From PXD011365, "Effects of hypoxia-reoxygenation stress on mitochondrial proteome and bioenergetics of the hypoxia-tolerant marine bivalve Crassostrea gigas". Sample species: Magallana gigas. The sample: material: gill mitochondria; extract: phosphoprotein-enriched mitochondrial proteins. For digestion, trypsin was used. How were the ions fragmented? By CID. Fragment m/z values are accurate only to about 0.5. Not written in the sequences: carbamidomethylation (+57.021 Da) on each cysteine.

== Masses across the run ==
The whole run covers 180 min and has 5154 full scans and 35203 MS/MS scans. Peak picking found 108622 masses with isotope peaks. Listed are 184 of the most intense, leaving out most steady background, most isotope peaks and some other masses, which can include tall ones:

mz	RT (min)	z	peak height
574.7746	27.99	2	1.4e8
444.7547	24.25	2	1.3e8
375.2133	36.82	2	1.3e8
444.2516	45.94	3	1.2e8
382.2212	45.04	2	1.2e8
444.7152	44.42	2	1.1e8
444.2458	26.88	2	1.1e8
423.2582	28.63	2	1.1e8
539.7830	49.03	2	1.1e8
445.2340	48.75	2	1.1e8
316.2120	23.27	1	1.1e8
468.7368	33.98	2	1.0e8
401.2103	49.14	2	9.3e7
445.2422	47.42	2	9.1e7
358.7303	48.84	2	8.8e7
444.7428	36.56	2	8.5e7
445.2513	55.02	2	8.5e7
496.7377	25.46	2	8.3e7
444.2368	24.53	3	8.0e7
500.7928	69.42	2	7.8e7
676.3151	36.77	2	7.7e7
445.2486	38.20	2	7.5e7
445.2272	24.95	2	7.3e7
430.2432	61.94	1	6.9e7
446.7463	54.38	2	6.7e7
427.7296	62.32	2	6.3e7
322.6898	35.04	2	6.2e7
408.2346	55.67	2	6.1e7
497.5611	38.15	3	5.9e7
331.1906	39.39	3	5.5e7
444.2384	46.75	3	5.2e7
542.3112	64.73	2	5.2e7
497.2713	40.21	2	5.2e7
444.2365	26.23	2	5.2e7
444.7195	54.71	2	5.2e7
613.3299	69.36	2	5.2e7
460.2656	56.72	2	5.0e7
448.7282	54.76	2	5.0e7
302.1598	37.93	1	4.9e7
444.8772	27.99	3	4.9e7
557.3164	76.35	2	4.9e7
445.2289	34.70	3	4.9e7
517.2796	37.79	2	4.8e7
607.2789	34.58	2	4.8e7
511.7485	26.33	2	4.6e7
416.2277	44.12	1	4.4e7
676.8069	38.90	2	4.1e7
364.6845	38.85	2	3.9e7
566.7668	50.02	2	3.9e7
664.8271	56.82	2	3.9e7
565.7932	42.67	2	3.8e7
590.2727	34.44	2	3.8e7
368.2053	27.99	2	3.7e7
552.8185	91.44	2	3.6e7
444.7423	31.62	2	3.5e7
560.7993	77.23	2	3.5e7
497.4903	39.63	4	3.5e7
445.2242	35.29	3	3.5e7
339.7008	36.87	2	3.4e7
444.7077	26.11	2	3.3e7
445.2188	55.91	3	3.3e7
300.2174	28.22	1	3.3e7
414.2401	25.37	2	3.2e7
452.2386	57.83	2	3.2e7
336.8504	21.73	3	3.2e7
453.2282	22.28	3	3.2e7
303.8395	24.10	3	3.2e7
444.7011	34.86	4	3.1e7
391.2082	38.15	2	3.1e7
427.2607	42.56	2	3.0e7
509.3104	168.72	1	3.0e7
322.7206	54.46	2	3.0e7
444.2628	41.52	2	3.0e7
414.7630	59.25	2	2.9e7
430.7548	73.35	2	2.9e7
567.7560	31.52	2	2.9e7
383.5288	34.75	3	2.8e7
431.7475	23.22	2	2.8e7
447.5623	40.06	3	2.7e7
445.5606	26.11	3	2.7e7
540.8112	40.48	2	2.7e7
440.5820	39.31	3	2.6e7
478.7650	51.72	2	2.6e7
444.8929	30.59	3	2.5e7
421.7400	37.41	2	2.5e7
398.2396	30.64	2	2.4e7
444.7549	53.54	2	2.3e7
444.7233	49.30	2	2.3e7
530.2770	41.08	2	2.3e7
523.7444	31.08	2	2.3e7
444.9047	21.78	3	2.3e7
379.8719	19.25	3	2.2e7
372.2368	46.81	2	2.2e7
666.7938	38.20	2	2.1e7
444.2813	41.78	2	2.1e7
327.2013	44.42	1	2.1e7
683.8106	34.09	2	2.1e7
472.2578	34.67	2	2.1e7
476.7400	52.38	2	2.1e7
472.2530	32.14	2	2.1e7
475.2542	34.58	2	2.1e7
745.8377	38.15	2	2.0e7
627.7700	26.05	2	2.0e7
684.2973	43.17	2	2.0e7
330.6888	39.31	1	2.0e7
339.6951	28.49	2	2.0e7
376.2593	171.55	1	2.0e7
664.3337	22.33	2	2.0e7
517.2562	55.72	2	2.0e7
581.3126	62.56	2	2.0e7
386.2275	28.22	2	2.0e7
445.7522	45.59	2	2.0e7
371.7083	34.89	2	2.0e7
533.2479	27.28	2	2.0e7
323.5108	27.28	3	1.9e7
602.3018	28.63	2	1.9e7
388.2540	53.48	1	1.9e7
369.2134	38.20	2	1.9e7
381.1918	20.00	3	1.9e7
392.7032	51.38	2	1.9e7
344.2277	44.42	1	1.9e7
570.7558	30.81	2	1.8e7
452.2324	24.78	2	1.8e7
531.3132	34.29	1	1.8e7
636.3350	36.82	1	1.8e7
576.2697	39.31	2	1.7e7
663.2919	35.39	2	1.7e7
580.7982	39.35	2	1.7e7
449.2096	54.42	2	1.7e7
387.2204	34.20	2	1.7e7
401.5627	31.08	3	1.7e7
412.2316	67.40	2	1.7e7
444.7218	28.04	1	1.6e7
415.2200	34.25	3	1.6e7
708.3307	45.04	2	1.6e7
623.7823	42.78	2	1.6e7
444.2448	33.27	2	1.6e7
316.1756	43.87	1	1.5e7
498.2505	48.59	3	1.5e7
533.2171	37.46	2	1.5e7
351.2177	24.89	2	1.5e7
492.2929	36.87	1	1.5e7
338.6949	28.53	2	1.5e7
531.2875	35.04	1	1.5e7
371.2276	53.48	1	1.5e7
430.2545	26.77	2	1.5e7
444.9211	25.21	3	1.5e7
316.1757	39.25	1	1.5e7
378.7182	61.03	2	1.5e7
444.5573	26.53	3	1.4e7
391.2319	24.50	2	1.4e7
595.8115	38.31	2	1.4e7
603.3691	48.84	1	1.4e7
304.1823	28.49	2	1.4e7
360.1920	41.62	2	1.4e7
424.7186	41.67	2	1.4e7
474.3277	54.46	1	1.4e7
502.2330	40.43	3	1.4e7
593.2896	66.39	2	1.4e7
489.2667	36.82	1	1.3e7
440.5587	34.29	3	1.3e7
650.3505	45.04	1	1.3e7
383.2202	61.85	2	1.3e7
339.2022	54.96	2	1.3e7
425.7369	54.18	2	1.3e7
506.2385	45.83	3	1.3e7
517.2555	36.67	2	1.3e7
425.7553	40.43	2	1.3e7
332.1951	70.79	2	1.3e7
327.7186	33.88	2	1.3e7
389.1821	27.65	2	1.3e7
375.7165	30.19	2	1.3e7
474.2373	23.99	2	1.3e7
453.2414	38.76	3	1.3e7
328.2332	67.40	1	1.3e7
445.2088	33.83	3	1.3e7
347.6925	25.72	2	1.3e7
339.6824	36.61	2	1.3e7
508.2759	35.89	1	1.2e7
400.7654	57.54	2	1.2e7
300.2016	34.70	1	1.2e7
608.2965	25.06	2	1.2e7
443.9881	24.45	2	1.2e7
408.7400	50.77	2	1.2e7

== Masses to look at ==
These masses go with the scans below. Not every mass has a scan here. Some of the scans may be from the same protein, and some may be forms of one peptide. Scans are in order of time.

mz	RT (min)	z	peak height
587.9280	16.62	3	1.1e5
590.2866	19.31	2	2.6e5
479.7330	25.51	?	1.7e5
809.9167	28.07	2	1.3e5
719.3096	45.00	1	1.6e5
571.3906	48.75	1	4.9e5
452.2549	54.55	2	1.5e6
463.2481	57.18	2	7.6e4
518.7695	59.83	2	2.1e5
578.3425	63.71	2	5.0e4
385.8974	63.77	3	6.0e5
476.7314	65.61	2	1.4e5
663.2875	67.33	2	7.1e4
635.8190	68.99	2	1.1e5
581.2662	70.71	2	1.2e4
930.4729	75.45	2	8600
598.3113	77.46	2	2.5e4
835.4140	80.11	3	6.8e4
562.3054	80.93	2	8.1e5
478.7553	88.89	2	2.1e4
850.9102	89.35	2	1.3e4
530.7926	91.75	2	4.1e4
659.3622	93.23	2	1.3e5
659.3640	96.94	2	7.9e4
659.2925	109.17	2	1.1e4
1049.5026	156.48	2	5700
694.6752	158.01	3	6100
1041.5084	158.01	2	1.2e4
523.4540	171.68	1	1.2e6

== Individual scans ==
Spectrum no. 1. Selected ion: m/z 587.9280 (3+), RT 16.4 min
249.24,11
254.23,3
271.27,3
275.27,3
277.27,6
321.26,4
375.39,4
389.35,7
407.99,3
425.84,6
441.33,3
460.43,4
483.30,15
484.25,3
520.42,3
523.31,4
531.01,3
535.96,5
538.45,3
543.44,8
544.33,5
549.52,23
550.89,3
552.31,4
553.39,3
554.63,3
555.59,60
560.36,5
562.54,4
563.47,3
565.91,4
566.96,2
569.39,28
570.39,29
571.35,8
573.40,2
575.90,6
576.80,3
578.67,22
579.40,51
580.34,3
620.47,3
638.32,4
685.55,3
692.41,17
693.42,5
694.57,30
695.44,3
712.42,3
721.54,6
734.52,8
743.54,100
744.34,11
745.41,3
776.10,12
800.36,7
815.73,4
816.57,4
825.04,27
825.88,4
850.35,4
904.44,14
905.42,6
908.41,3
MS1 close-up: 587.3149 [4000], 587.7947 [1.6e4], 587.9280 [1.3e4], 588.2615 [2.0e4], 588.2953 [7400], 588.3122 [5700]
Match: unassigned

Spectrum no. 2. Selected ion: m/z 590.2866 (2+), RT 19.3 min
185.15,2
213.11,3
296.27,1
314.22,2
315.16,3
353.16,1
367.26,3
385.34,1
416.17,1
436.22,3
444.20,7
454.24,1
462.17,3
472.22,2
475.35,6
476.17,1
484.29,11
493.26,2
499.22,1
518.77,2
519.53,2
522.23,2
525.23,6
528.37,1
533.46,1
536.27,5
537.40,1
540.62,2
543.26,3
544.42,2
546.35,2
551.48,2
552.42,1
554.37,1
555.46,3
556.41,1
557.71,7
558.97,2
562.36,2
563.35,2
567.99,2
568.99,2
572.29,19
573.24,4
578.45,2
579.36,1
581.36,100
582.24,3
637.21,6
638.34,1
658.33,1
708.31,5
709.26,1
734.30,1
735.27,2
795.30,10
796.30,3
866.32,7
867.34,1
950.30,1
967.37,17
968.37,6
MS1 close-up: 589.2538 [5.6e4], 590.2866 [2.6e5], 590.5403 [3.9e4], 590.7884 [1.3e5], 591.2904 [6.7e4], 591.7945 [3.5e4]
Match: VLTASADNTCK
Estimated confidence: high
Fragment ions: 185.15 a2, 213.11 b2, 314.22 b3, 367.26 b4-H2O, 444.20 a5, 484.29 y9²⁺, 522.23 y4, 525.23 b6-H2O, 543.26 b6, 581.36 precursor-H2O²⁺, 637.21 y5, 638.34 y5+i, 708.31 y6, 709.26 y6+i, 795.30 y7, 796.30 y7+i, 866.32 y8, 867.34 y8+i, 967.37 y9, 968.37 y9+i

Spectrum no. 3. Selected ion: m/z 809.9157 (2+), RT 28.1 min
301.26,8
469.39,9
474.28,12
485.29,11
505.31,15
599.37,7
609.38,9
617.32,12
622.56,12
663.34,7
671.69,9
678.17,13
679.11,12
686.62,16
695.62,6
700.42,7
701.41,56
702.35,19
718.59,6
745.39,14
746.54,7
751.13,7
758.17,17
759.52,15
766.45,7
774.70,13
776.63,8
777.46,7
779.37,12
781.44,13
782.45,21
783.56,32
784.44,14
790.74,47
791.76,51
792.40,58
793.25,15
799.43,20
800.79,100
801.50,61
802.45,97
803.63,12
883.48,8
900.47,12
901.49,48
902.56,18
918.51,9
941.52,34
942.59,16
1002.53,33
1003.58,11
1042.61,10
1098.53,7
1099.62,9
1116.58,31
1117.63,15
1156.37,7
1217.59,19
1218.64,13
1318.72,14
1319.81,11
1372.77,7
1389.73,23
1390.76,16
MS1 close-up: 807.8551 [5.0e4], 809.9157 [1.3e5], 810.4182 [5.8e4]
Match: TQATTNTVTPVSSSPK
Estimated confidence: high
Fragment ions: 301.26 b3, 485.29 b5-H2O, 505.31 y5, 599.37 b6-H2O, 609.38 y12²⁺, 617.32 b6, 695.62 y14²⁺, 700.42 b7-H2O, 701.41 y7, 702.35 y7+i, 759.52 y15²⁺, 799.43 b8-H2O, 800.79 precursor-H2O²⁺, 802.45 y8, 803.63 y8+i, 883.48 y9-H2O, 900.47 b9-H2O, 901.49 y9, 902.56 y9+i, 918.51 b9, 1002.53 y10, 1003.58 y10+i, 1098.53 y11-H2O, 1099.62 y11-NH3, 1116.58 y11, 1117.63 y11+i, 1217.59 y12, 1218.64 y12+i, 1318.72 y13, 1319.81 y13+i, 1372.77 y14-NH3, 1389.73 y14, 1390.76 y14+i

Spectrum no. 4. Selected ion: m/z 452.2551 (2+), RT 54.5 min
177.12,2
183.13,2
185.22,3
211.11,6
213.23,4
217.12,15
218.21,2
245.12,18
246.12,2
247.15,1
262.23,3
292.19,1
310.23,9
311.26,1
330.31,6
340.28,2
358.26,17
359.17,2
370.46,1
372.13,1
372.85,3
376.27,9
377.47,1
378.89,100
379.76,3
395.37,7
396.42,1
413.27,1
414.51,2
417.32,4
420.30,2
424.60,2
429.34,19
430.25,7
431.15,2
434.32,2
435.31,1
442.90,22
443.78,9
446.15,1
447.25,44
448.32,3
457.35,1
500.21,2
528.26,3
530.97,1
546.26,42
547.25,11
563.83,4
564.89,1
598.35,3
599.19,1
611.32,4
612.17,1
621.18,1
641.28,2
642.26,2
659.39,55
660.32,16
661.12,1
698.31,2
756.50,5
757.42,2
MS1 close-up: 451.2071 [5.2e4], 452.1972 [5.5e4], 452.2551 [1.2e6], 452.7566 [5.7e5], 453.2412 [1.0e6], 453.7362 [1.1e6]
Match: FPLVANSR
Estimated confidence: high
Fragment ions: 217.12 a2, 245.12 b2, 262.23 y2, 358.26 b3, 376.27 y3, 377.47 y3+i, 378.89 y7²⁺, 429.34 a4, 447.25 y4, 448.32 y4+i, 546.26 y5, 547.25 y5+i, 659.39 y6, 660.32 y6+i, 756.50 y7, 757.42 y7+i

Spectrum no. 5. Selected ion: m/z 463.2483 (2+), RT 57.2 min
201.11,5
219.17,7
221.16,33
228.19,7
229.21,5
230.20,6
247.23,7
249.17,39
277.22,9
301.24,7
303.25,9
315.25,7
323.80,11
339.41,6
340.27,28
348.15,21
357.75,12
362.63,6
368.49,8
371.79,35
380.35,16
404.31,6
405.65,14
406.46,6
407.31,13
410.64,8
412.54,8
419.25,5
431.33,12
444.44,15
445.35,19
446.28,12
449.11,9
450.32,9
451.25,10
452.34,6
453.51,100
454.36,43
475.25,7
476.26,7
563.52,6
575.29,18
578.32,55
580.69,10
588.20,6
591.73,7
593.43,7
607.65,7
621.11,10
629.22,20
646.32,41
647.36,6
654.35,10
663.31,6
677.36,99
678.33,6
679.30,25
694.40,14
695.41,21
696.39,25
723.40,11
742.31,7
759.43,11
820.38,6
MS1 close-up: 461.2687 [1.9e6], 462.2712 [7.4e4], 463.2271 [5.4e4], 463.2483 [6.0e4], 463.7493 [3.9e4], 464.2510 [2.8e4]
Match: TFVFQQR
Estimated confidence: medium
Fragment ions: 221.16 a2, 249.17 b2, 303.25 y2, 348.15 b3, 431.33 y3, 578.32 y4, 677.36 y5, 678.33 y5+i, 723.40 a6

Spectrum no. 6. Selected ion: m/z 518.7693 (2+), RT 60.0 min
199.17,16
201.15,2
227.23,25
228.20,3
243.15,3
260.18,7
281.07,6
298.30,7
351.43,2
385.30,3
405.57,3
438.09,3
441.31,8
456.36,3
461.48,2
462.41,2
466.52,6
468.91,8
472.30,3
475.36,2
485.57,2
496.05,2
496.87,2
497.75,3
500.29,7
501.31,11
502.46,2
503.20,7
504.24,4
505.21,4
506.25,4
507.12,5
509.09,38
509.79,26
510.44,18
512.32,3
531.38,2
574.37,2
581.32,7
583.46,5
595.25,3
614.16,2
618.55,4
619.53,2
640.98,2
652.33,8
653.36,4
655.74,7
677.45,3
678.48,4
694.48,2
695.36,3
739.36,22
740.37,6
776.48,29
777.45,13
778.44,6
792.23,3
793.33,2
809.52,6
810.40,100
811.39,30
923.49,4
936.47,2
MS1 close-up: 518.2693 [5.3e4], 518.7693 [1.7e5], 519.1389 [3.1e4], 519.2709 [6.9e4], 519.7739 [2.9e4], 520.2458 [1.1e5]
Match: ILASADDFGK
Estimated confidence: high
Fragment ions: 199.17 a2, 227.23 b2, 298.30 b3, 385.30 b4, 456.36 b5, 509.79 precursor-H2O²⁺, 581.32 y5, 652.33 y6, 653.36 y6+i, 739.36 y7, 740.37 y7+i, 810.40 y8, 811.39 y8+i, 923.49 y9

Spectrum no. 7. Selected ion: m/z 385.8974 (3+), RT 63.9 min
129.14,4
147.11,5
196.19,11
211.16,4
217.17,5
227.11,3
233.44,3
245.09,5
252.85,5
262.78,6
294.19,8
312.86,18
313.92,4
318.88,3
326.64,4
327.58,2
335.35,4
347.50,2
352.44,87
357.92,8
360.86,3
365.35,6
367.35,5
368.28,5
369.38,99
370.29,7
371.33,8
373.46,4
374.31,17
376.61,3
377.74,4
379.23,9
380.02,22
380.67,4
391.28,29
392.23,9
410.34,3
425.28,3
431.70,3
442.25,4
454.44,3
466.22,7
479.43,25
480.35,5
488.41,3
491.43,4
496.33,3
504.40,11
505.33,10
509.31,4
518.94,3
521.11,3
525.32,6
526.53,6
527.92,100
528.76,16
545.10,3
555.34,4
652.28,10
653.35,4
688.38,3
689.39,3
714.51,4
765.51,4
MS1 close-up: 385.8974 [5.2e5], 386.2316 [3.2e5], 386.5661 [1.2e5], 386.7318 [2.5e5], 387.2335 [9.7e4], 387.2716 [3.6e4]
Match: TPDKPILPFK
Estimated confidence: high
Fragment ions: 147.11 y1, 196.19 y3²⁺, 294.19 y2, 352.44 y9³⁺, 357.92 y6²⁺, 374.31 b7-H2O²⁺ or y3-NH3, 380.02 precursor-H2O³⁺, 391.28 y3, 392.23 y3+i, 442.25 b4, 479.43 y8²⁺, 504.40 y4, 527.92 y9²⁺, 652.28 b6, 653.35 b6+i, 714.51 y6, 765.51 b7

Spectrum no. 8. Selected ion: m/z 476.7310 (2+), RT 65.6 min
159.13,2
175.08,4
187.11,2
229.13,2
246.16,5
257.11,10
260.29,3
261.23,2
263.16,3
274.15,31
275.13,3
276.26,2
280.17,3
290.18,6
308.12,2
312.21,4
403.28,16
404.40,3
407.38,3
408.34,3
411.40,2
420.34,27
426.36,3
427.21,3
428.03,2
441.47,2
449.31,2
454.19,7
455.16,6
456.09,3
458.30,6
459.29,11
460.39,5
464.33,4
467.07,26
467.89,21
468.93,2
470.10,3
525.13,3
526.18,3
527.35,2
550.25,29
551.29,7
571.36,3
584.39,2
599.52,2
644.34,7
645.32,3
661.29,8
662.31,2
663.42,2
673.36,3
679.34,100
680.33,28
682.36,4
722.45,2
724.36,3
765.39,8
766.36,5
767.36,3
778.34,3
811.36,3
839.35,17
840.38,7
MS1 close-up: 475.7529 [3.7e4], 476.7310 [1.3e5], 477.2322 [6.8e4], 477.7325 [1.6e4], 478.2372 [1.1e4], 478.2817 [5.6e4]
Match: ICEFLDR
Estimated confidence: high
Fragment ions: 175.08 y1, 246.16 a2, 257.11 b2-NH3, 274.15 b2, 290.18 y2, 403.28 y3, 404.40 y3+i, 420.34 y6²⁺, 550.25 b4 or y4, 661.29 y5-H2O, 679.34 y5, 680.33 y5+i, 778.34 b6, 839.35 y6, 840.38 y6+i

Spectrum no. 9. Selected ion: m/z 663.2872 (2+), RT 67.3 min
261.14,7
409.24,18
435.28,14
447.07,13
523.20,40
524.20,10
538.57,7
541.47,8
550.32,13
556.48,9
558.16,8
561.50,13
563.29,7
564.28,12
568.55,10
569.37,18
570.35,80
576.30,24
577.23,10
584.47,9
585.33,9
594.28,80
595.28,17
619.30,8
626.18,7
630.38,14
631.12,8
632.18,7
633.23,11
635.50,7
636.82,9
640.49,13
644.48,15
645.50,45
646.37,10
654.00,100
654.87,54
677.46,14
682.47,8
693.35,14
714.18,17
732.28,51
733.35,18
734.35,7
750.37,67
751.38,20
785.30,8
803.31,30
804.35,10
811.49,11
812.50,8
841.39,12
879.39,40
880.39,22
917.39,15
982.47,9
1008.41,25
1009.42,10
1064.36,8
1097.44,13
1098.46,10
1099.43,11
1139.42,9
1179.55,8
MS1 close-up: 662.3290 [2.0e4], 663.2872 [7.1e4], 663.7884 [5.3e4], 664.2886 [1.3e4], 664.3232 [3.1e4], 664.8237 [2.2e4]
Match: GEMEEGVANFDK
Estimated confidence: high
Fragment ions: 409.24 y3, 447.07 b4, 523.20 y4, 524.20 y4+i, 558.16 b5-H2O, 570.35 y10²⁺, 576.30 y5-H2O or b5, 594.28 y5, 595.28 y5+i, 633.23 b6, 654.00 precursor-H2O²⁺, 693.35 y6, 714.18 b7-H2O, 732.28 b7, 750.37 y7, 751.38 y7+i, 785.30 b8-H2O, 803.31 b8, 804.35 b8+i, 879.39 y8, 880.39 y8+i, 917.39 b9, 1008.41 y9, 1009.42 y9+i, 1064.36 b10, 1139.42 y10, 1179.55 b11

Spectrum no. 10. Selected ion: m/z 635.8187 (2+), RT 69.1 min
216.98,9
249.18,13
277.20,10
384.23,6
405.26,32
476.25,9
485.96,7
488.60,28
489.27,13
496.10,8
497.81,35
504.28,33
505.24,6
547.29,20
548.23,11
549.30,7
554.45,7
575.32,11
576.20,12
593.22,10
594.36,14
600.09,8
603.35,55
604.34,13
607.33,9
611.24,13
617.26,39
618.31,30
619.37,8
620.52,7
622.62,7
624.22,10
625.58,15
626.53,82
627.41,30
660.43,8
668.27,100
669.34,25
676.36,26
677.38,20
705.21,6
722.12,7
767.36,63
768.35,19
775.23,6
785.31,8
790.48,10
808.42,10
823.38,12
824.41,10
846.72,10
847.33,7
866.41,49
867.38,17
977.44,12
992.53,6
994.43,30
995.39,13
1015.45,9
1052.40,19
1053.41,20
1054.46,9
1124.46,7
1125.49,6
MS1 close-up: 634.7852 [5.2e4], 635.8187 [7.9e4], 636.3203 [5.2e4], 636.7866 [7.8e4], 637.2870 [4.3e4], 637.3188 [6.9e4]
Match: YLQVVGDDAYK
Estimated confidence: high
Fragment ions: 249.18 a2, 277.20 b2, 384.23 y7²⁺, 405.26 b3, 476.25 a4, 496.10 y4, 497.81 y9²⁺, 504.28 b4, 505.24 b4+i, 554.45 y10²⁺, 575.32 a5, 593.22 y5-H2O, 603.35 b5, 604.34 b5+i, 611.24 y5, 626.53 precursor-H2O²⁺, 660.43 b6, 668.27 y6, 669.34 y6+i, 767.36 y7, 768.35 y7+i, 866.41 y8, 867.38 y8+i, 977.44 y9-NH3, 994.43 y9, 995.39 y9+i, 1124.46 b10, 1125.49 b10+i

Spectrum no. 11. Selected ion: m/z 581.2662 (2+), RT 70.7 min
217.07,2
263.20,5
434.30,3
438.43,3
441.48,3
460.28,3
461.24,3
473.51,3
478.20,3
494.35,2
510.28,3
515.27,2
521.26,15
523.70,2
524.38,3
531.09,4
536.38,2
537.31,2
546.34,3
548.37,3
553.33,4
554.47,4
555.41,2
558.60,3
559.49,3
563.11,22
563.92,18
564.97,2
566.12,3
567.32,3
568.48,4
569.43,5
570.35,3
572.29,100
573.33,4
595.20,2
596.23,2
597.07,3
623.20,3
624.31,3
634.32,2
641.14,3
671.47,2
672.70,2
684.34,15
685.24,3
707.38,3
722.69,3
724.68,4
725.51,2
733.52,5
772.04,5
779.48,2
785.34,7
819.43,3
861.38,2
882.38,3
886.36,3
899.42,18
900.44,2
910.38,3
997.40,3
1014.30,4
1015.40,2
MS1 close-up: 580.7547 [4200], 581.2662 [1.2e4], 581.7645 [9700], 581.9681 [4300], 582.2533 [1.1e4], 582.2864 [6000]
Match: FDNTYSWTK
Estimated confidence: high
Fragment ions: 263.20 b2, 434.30 y3, 478.20 b4, 521.26 y4, 572.29 precursor-H2O²⁺, 623.20 b5-H2O, 684.34 y5, 685.24 y5+i, 785.34 y6, 882.38 y7-NH3, 886.36 a7, 899.42 y7, 900.44 y7+i

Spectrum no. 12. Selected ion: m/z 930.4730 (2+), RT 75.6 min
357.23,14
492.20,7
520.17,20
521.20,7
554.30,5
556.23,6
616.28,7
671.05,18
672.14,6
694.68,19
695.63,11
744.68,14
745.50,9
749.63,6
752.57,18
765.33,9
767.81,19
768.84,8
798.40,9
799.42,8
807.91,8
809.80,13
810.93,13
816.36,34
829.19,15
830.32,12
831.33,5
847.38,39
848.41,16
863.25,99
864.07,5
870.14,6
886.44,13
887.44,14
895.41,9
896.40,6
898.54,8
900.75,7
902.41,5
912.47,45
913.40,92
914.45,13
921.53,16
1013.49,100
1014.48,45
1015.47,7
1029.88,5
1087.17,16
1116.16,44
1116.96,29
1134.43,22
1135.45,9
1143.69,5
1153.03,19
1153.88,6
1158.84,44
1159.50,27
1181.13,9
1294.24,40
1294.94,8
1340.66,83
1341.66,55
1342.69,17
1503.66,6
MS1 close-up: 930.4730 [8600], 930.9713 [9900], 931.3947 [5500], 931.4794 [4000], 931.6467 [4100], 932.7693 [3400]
Match: LDQYPTEPQGDSVAIVK
Estimated confidence: fairly high
Fragment ions: 357.23 b3, 492.20 a4, 520.17 b4, 521.20 b4+i, 616.28 y6, 671.05 y13²⁺, 752.57 y14²⁺, 816.36 y15²⁺, 829.19 b7-H2O, 847.38 b7, 848.41 b7+i, 898.54 y9-H2O, 921.53 precursor-H2O²⁺, 1013.49 y10, 1014.48 y10+i, 1340.66 y13, 1341.66 y13+i, 1503.66 y14

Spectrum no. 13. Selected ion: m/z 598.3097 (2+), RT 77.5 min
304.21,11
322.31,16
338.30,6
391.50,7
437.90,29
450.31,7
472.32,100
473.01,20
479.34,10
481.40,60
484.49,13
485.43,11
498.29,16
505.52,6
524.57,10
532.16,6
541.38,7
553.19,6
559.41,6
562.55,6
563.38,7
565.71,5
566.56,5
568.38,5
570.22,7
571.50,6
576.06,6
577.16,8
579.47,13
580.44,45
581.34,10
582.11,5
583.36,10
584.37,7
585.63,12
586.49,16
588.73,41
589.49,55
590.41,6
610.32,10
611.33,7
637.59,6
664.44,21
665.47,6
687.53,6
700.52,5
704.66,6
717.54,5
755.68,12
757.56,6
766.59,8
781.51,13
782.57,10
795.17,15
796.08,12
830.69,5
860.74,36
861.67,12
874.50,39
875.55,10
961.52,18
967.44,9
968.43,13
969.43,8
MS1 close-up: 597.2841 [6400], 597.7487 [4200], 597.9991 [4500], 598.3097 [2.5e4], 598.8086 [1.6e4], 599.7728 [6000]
Match: FSSPIGQGAFGK
Estimated confidence: high
Fragment ions: 304.21 b3-H2O or y6²⁺, 322.31 b3, 437.90 y9²⁺, 479.34 y5, 481.40 y10²⁺, 571.50 b6-H2O, 589.49 precursor-H2O²⁺, 664.44 y7, 665.47 y7+i, 700.52 b7-NH3, 717.54 b7, 757.56 b8-NH3, 874.50 y9, 875.55 y9+i, 961.52 y10

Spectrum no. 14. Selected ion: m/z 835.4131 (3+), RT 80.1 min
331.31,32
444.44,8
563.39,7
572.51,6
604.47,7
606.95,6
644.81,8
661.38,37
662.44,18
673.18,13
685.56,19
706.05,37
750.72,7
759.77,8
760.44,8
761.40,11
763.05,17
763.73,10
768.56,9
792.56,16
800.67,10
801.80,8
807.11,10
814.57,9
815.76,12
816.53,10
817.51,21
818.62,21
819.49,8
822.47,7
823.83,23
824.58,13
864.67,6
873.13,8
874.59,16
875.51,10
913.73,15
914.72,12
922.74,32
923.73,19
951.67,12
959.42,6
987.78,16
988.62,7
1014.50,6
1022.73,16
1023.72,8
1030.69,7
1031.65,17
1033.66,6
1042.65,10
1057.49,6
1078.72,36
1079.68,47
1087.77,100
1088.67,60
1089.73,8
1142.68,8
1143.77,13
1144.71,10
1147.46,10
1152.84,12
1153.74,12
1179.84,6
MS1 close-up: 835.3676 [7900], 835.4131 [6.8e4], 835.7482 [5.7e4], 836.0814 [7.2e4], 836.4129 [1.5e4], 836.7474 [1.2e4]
Match: TVCVEKNPTLGGTCLNVGCIPSK
Estimated confidence: high
Fragment ions: 331.31 y3, 444.44 y4, 604.47 y5, 661.38 y6, 662.44 y6+i, 759.77 b14²⁺, 760.44 y7, 807.11 b15-H2O²⁺, 814.57 b7-NH3, 873.13 b16²⁺, 874.59 y8, 875.51 y8+i, 913.73 b17-H2O²⁺, 922.74 b17²⁺, 987.78 y9, 988.62 y9+i, 1078.72 b20-H2O²⁺, 1087.77 b20²⁺, 1142.68 b10, 1143.77 y21-H2O²⁺, 1147.46 y10, 1152.84 y21²⁺, 1179.84 b22²⁺

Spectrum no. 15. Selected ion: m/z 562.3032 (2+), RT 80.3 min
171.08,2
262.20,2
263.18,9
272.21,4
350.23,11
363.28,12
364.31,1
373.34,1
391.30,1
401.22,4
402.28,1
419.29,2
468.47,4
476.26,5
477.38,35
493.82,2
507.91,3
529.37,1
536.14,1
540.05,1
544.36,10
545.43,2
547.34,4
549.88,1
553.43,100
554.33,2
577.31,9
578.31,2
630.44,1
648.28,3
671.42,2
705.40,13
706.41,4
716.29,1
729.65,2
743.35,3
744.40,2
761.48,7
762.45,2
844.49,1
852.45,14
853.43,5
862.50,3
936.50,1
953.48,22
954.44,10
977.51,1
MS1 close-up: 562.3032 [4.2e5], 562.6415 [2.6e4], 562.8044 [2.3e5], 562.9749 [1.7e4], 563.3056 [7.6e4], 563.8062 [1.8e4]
Match: GITFQTLTDK
Estimated confidence: high
Fragment ions: 262.20 y2, 272.21 b3, 363.28 y3, 364.31 y3+i, 401.22 b4-H2O, 476.26 y4, 477.38 y8²⁺, 547.34 b5, 553.43 precursor-H2O²⁺, 577.31 y5, 578.31 y5+i, 648.28 b6, 705.40 y6, 706.41 y6+i, 743.35 b7-H2O, 761.48 b7, 762.45 b7+i, 844.49 b8-H2O, 852.45 y7, 853.43 y7+i, 862.50 b8, 953.48 y8, 954.44 y8+i, 977.51 b9

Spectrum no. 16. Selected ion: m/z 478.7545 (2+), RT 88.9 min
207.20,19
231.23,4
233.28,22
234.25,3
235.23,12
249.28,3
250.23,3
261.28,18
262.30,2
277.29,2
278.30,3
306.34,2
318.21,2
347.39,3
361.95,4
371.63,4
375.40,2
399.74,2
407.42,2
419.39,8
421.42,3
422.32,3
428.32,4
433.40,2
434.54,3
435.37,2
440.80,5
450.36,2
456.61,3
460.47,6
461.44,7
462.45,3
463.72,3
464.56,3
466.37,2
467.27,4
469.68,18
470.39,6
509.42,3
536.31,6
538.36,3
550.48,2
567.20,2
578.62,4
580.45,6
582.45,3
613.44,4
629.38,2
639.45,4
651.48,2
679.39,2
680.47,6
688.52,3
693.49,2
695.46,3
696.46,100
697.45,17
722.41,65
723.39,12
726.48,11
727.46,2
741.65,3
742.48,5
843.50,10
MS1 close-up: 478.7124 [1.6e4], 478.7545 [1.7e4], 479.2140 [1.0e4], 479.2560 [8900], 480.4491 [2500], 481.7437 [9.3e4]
Match: IFGGYLMR
Estimated confidence: high
Fragment ions: 233.28 a2, 261.28 b2, 306.34 y2, 318.21 b3, 375.40 b4, 419.39 y3, 469.68 precursor-H2O²⁺, 538.36 b5, 582.45 y4, 639.45 y5, 651.48 b6, 696.46 y6, 697.45 y6+i, 843.50 y7

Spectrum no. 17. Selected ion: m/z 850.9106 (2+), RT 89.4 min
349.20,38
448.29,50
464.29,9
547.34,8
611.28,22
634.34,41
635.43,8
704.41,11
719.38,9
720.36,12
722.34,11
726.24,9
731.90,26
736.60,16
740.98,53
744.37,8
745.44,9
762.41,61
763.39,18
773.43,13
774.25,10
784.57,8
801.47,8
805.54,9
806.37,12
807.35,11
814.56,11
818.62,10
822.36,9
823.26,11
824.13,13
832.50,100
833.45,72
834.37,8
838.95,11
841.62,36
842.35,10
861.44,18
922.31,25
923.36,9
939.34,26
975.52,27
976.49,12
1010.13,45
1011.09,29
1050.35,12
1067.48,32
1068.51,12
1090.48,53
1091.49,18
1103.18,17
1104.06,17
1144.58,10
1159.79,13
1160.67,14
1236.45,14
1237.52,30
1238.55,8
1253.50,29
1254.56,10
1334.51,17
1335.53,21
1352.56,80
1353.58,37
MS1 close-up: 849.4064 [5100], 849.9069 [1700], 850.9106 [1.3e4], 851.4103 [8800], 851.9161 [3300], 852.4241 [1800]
Match: GYQDFDNVQSVVTTK
Estimated confidence: high
Fragment ions: 349.20 y3, 448.29 y4, 464.29 b4, 547.34 y5, 611.28 b5, 634.34 y6, 635.43 y6+i, 726.24 b6, 740.98 y13²⁺, 744.37 y7-H2O, 762.41 y7, 763.39 y7+i, 822.36 y14²⁺ or b7-H2O, 823.26 b7-NH3, 841.62 precursor-H2O²⁺, 861.44 y8, 922.31 b8-NH3, 923.36 b8-NH3+i, 939.34 b8, 975.52 y9, 976.49 y9+i, 1050.35 b9-NH3, 1067.48 b9, 1068.51 b9+i, 1090.48 y10, 1091.49 y10+i, 1236.45 b11-NH3, 1237.52 y11, 1238.55 y11+i, 1253.50 b11, 1254.56 b11+i, 1335.53 b12-NH3, 1352.56 y12 or b12

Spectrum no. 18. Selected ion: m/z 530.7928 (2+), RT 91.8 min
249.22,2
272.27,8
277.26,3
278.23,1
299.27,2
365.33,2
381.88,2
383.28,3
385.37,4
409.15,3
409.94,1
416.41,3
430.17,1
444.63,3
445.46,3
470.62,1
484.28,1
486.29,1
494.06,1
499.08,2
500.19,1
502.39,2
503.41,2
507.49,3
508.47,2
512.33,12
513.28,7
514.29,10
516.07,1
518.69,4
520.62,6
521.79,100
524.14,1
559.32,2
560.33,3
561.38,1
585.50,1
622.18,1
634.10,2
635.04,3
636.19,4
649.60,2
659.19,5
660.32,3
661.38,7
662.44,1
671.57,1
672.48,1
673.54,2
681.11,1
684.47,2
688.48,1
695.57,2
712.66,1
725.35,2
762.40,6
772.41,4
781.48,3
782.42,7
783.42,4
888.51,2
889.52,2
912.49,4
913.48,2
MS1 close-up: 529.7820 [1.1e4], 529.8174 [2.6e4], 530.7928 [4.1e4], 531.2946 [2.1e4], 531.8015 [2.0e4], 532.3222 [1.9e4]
Match: QGLTFEIPR
Estimated confidence: high
Fragment ions: 272.27 y2, 381.88 y6²⁺, 383.28 b4-NH3, 385.37 y3, 514.29 y4, 521.79 precursor-H2O²⁺, 661.38 y5, 662.44 y5+i, 762.40 y6, 772.41 b7-NH3

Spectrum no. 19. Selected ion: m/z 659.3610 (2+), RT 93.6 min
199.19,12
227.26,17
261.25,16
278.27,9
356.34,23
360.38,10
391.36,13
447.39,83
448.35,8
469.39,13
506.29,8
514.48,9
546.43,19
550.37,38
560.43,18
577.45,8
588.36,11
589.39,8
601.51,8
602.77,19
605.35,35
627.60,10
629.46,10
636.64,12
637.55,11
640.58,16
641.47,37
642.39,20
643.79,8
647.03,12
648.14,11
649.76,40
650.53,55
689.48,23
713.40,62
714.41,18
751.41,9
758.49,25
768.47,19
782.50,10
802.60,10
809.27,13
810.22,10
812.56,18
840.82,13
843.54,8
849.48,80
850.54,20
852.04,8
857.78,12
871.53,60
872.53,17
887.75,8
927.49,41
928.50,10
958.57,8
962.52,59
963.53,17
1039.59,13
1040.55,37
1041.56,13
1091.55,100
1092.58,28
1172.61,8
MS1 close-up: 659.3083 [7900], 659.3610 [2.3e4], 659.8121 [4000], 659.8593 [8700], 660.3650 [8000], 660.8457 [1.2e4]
Match: ILELCEISVNK
Estimated confidence: fairly high
Fragment ions: 199.19 a2, 227.26 b2, 261.25 y2, 356.34 b3, 360.38 y3, 447.39 y4, 448.35 y4+i, 469.39 b4, 546.43 y9²⁺, 560.43 y5, 601.51 a5, 629.46 b5, 650.53 precursor-H2O²⁺, 689.48 y6, 758.49 b6, 843.54 a7, 849.48 y7, 850.54 y7+i, 871.53 b7, 872.53 b7+i, 958.57 b8, 962.52 y8, 963.53 y8+i, 1039.59 b9-H2O, 1091.55 y9, 1092.58 y9+i

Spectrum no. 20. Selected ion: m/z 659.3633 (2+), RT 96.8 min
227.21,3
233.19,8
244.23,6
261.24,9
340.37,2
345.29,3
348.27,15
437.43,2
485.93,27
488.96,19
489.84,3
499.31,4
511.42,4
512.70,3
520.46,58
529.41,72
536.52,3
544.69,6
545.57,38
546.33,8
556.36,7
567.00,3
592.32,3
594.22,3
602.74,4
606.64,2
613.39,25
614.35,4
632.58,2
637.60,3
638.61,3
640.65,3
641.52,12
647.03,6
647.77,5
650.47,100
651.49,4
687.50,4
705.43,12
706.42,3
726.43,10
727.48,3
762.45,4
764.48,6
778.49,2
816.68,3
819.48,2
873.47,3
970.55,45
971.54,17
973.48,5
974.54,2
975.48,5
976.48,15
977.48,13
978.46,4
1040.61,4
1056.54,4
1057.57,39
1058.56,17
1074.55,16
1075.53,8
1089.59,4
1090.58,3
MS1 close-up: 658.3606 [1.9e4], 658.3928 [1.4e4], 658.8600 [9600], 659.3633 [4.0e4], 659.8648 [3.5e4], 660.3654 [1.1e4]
Match: IFSPFIGGPGTPK
Estimated confidence: high
Fragment ions: 227.21 y2-NH3, 233.19 a2, 244.23 y2, 261.24 b2, 345.29 y3, 348.27 b3, 437.43 y9²⁺, 485.93 y10²⁺, 499.31 y5, 520.46 y11-H2O²⁺, 529.41 y11²⁺, 556.36 y6, 592.32 b5, 613.39 y7, 614.35 y7+i, 650.47 precursor-H2O²⁺, 687.50 b6-H2O, 705.43 b6, 706.42 b6+i, 726.43 y8, 727.48 y8+i, 762.45 b7, 819.48 b8, 873.47 y9, 970.55 y10, 971.54 y10+i, 973.48 b10, 974.54 b10+i, 1040.61 y11-NH3, 1056.54 b11-H2O, 1057.57 y11, 1058.56 y11+i, 1074.55 b11, 1075.53 b11+i

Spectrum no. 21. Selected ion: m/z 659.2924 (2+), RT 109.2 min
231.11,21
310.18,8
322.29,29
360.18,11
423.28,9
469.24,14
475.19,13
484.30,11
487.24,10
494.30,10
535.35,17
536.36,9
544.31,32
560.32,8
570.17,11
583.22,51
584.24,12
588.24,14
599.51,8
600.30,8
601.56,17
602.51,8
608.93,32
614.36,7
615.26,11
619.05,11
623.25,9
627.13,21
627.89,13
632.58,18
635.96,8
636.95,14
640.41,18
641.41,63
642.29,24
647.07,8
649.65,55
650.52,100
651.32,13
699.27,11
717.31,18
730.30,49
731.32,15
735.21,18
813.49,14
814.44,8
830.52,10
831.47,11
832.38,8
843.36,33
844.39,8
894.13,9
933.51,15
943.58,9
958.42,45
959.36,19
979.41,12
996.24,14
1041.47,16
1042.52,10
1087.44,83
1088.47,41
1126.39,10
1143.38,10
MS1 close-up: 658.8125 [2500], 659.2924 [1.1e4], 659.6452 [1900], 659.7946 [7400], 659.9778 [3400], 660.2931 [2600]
Match: TEEDLM(+15.99)NFFR
Estimated confidence: high
Fragment ions: 231.11 b2, 322.29 y2, 360.18 b3, 469.24 y3, 475.19 b4, 544.31 y8²⁺, 560.32 a5, 570.17 b5-H2O, 583.22 y4, 584.24 y4+i, 588.24 b5, 608.93 y9²⁺, 650.52 precursor-H2O²⁺, 717.31 b6-H2O, 730.30 y5, 731.32 y5+i, 735.21 b6, 843.36 y6, 844.39 y6+i, 958.42 y7, 959.36 y7+i, 979.41 b8-NH3, 996.24 b8, 1087.44 y8, 1088.47 y8+i, 1126.39 b9-NH3, 1143.38 b9

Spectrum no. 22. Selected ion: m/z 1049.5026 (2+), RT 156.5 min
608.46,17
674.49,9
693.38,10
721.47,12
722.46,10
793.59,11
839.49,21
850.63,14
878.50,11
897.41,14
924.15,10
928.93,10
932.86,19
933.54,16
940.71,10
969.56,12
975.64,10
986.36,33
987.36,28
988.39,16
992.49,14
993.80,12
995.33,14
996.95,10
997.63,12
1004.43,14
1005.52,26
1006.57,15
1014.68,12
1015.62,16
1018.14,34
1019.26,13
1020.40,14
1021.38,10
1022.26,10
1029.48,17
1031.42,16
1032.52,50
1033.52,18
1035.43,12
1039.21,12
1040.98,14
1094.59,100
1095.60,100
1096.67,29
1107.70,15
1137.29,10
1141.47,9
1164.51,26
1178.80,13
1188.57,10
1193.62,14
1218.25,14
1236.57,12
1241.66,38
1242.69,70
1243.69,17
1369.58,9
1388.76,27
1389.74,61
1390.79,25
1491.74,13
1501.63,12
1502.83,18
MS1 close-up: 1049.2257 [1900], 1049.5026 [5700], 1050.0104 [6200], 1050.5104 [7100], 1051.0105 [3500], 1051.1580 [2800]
Match: SFTCTLFM(+15.99)PFEIFNSIK
Estimated confidence: high
Fragment ions: 608.46 y5, 721.47 y6, 839.49 b7-H2O, 850.63 y7, 986.36 b8-H2O, 997.63 y8, 1004.43 b8, 1094.59 y9, 1241.66 y10, 1388.76 y11, 1501.63 y12

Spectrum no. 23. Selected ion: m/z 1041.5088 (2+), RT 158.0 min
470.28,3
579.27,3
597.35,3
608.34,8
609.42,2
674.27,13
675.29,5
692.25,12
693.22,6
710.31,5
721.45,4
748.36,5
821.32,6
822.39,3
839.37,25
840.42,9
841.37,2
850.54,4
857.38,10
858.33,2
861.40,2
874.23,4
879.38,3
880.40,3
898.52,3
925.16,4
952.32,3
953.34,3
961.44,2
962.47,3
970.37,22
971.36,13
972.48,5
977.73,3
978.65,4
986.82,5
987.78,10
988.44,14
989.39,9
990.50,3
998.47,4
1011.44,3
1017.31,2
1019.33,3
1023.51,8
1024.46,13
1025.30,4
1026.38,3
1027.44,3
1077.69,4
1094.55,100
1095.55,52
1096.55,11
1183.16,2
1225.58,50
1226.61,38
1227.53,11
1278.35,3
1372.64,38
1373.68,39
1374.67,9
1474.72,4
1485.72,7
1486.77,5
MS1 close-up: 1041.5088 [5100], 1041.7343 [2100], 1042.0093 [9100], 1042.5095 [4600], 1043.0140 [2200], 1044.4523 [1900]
Compared with scan 22, the neutral mass is about 15.99 Da lighter. Recurring here: that scan's y5, y6, y7 and y9. Moved by the same mass: scan 22's b8 to 988.44, y10 to 1225.58, y11 to 1372.64, y12 to 1485.72.
Match: SFTCTLFMPFEIFNSIK
Estimated confidence: high
Fragment ions: 579.27 b5-H2O, 608.34 y5, 609.42 y5+i, 692.25 b6-H2O, 710.31 b6, 721.45 y6, 839.37 b7-H2O, 840.42 b7-H2O+i, 850.54 y7, 857.38 b7, 858.33 b7+i, 970.37 b8-H2O, 971.36 b8-H2O+i, 988.44 b8, 989.39 b8+i, 1094.55 y9, 1095.55 y9+i, 1225.58 y10, 1226.61 y10+i, 1372.64 y11, 1373.68 y11+i, 1474.72 b12, 1485.72 y12, 1486.77 y12+i

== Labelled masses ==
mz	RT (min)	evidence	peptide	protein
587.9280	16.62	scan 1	unknown	-
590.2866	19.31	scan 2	VLTASADNTCK	Serine-threonine kinase receptor-associated protein (K1QY58)
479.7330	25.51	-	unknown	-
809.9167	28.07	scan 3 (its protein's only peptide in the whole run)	TQATTNTVTPVSSSPK	Dynein light intermediate chain (A0A8W8K2W0) (rests on one peptide)
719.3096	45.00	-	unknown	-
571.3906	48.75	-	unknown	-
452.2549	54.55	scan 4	FPLVANSR	Dihydrolipoyl dehydrogenase (A0A8W8LVQ0)
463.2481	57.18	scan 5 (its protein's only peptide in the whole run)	TFVFQQR (uncertain)	Uncharacterized protein (A0A8W8JEG8), if the peptide is right (rests on one peptide)
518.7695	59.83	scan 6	ILASADDFGK	Echinoderm microtubule-associated protein-like 1 (K1PWP8)
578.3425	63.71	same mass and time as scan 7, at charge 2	TPDKPILPFK	Glutamate receptor U1 (K1RDQ6)
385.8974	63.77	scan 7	TPDKPILPFK	Glutamate receptor U1 (K1RDQ6)
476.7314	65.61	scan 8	ICEFLDR	Serine hydroxymethyltransferase (K1QCY0)
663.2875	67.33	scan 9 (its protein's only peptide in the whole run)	GEMEEGVANFDK	Complement component 1 Q subcomponent-binding protein, mitochondrial (A0A8W8KW40) (rests on one peptide)
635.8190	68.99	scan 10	YLQVVGDDAYK	p2X purinoceptor 4 (K1QUL6)
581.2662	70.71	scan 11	FDNTYSWTK	SEC14-like protein 2 (K1R1F6)
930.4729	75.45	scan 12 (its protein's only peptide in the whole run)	LDQYPTEPQGDSVAIVK	Alpha-N-acetylglucosaminidase (K1QMS4) (rests on one peptide)
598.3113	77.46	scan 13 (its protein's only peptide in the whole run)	FSSPIGQGAFGK	receptor protein-tyrosine kinase (A0A8W8I6T0) (rests on one peptide)
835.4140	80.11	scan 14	TVCVEKNPTLGGTCLNVGCIPSK	Dihydrolipoyl dehydrogenase (A0A8W8LVQ0)
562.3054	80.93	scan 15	GITFQTLTDK	KMO
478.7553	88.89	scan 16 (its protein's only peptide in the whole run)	IFGGYLMR	Acyl-coenzyme A thioesterase 9, mitochondrial (K1QG74) (rests on one peptide)
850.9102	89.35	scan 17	GYQDFDNVQSVVTTK	p2X purinoceptor 4 (K1QUL6)
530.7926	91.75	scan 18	QGLTFEIPR	Axonemal 84 kDa protein (K1QH36)
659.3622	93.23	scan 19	ILELCEISVNK	Serine hydroxymethyltransferase (K1QCY0)
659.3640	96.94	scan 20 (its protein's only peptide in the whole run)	IFSPFIGGPGTPK	Tripartite motif-containing protein 2 (A0A8W8I272) (rests on one peptide)
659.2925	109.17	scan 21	TEEDLM(+15.99)NFFR	KMO
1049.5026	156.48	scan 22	SFTCTLFM(+15.99)PFEIFNSIK	KMO
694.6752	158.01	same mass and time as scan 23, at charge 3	SFTCTLFMPFEIFNSIK	KMO
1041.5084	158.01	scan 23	SFTCTLFMPFEIFNSIK	KMO
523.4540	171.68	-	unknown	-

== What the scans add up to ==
- Scans 4 and 14: 2 peptides of Dihydrolipoyl dehydrogenase (A0A8W8LVQ0, Magallana gigas). These scans cover residues 59-81 and 412-419 of its 500 residues.
- Scans 8 and 19: 2 peptides of Serine hydroxymethyltransferase (CGI_10008707, K1QCY0, Magallana gigas). These scans cover residues 384-394 and 429-435 of its 489 residues.
- Scans 10 and 17: 2 peptides of p2X purinoceptor 4 (CGI_10023247, K1QUL6, Magallana gigas). These scans cover residues 52-66 and 391-401 of its 428 residues.
- Scans 15, 21, 22 and 23: 3 peptides of Kynurenine 3-monooxygenase (KMO, A0A8W8HU96, Magallana gigas). These scans cover residues 230-256 and 447-456 of its 469 residues.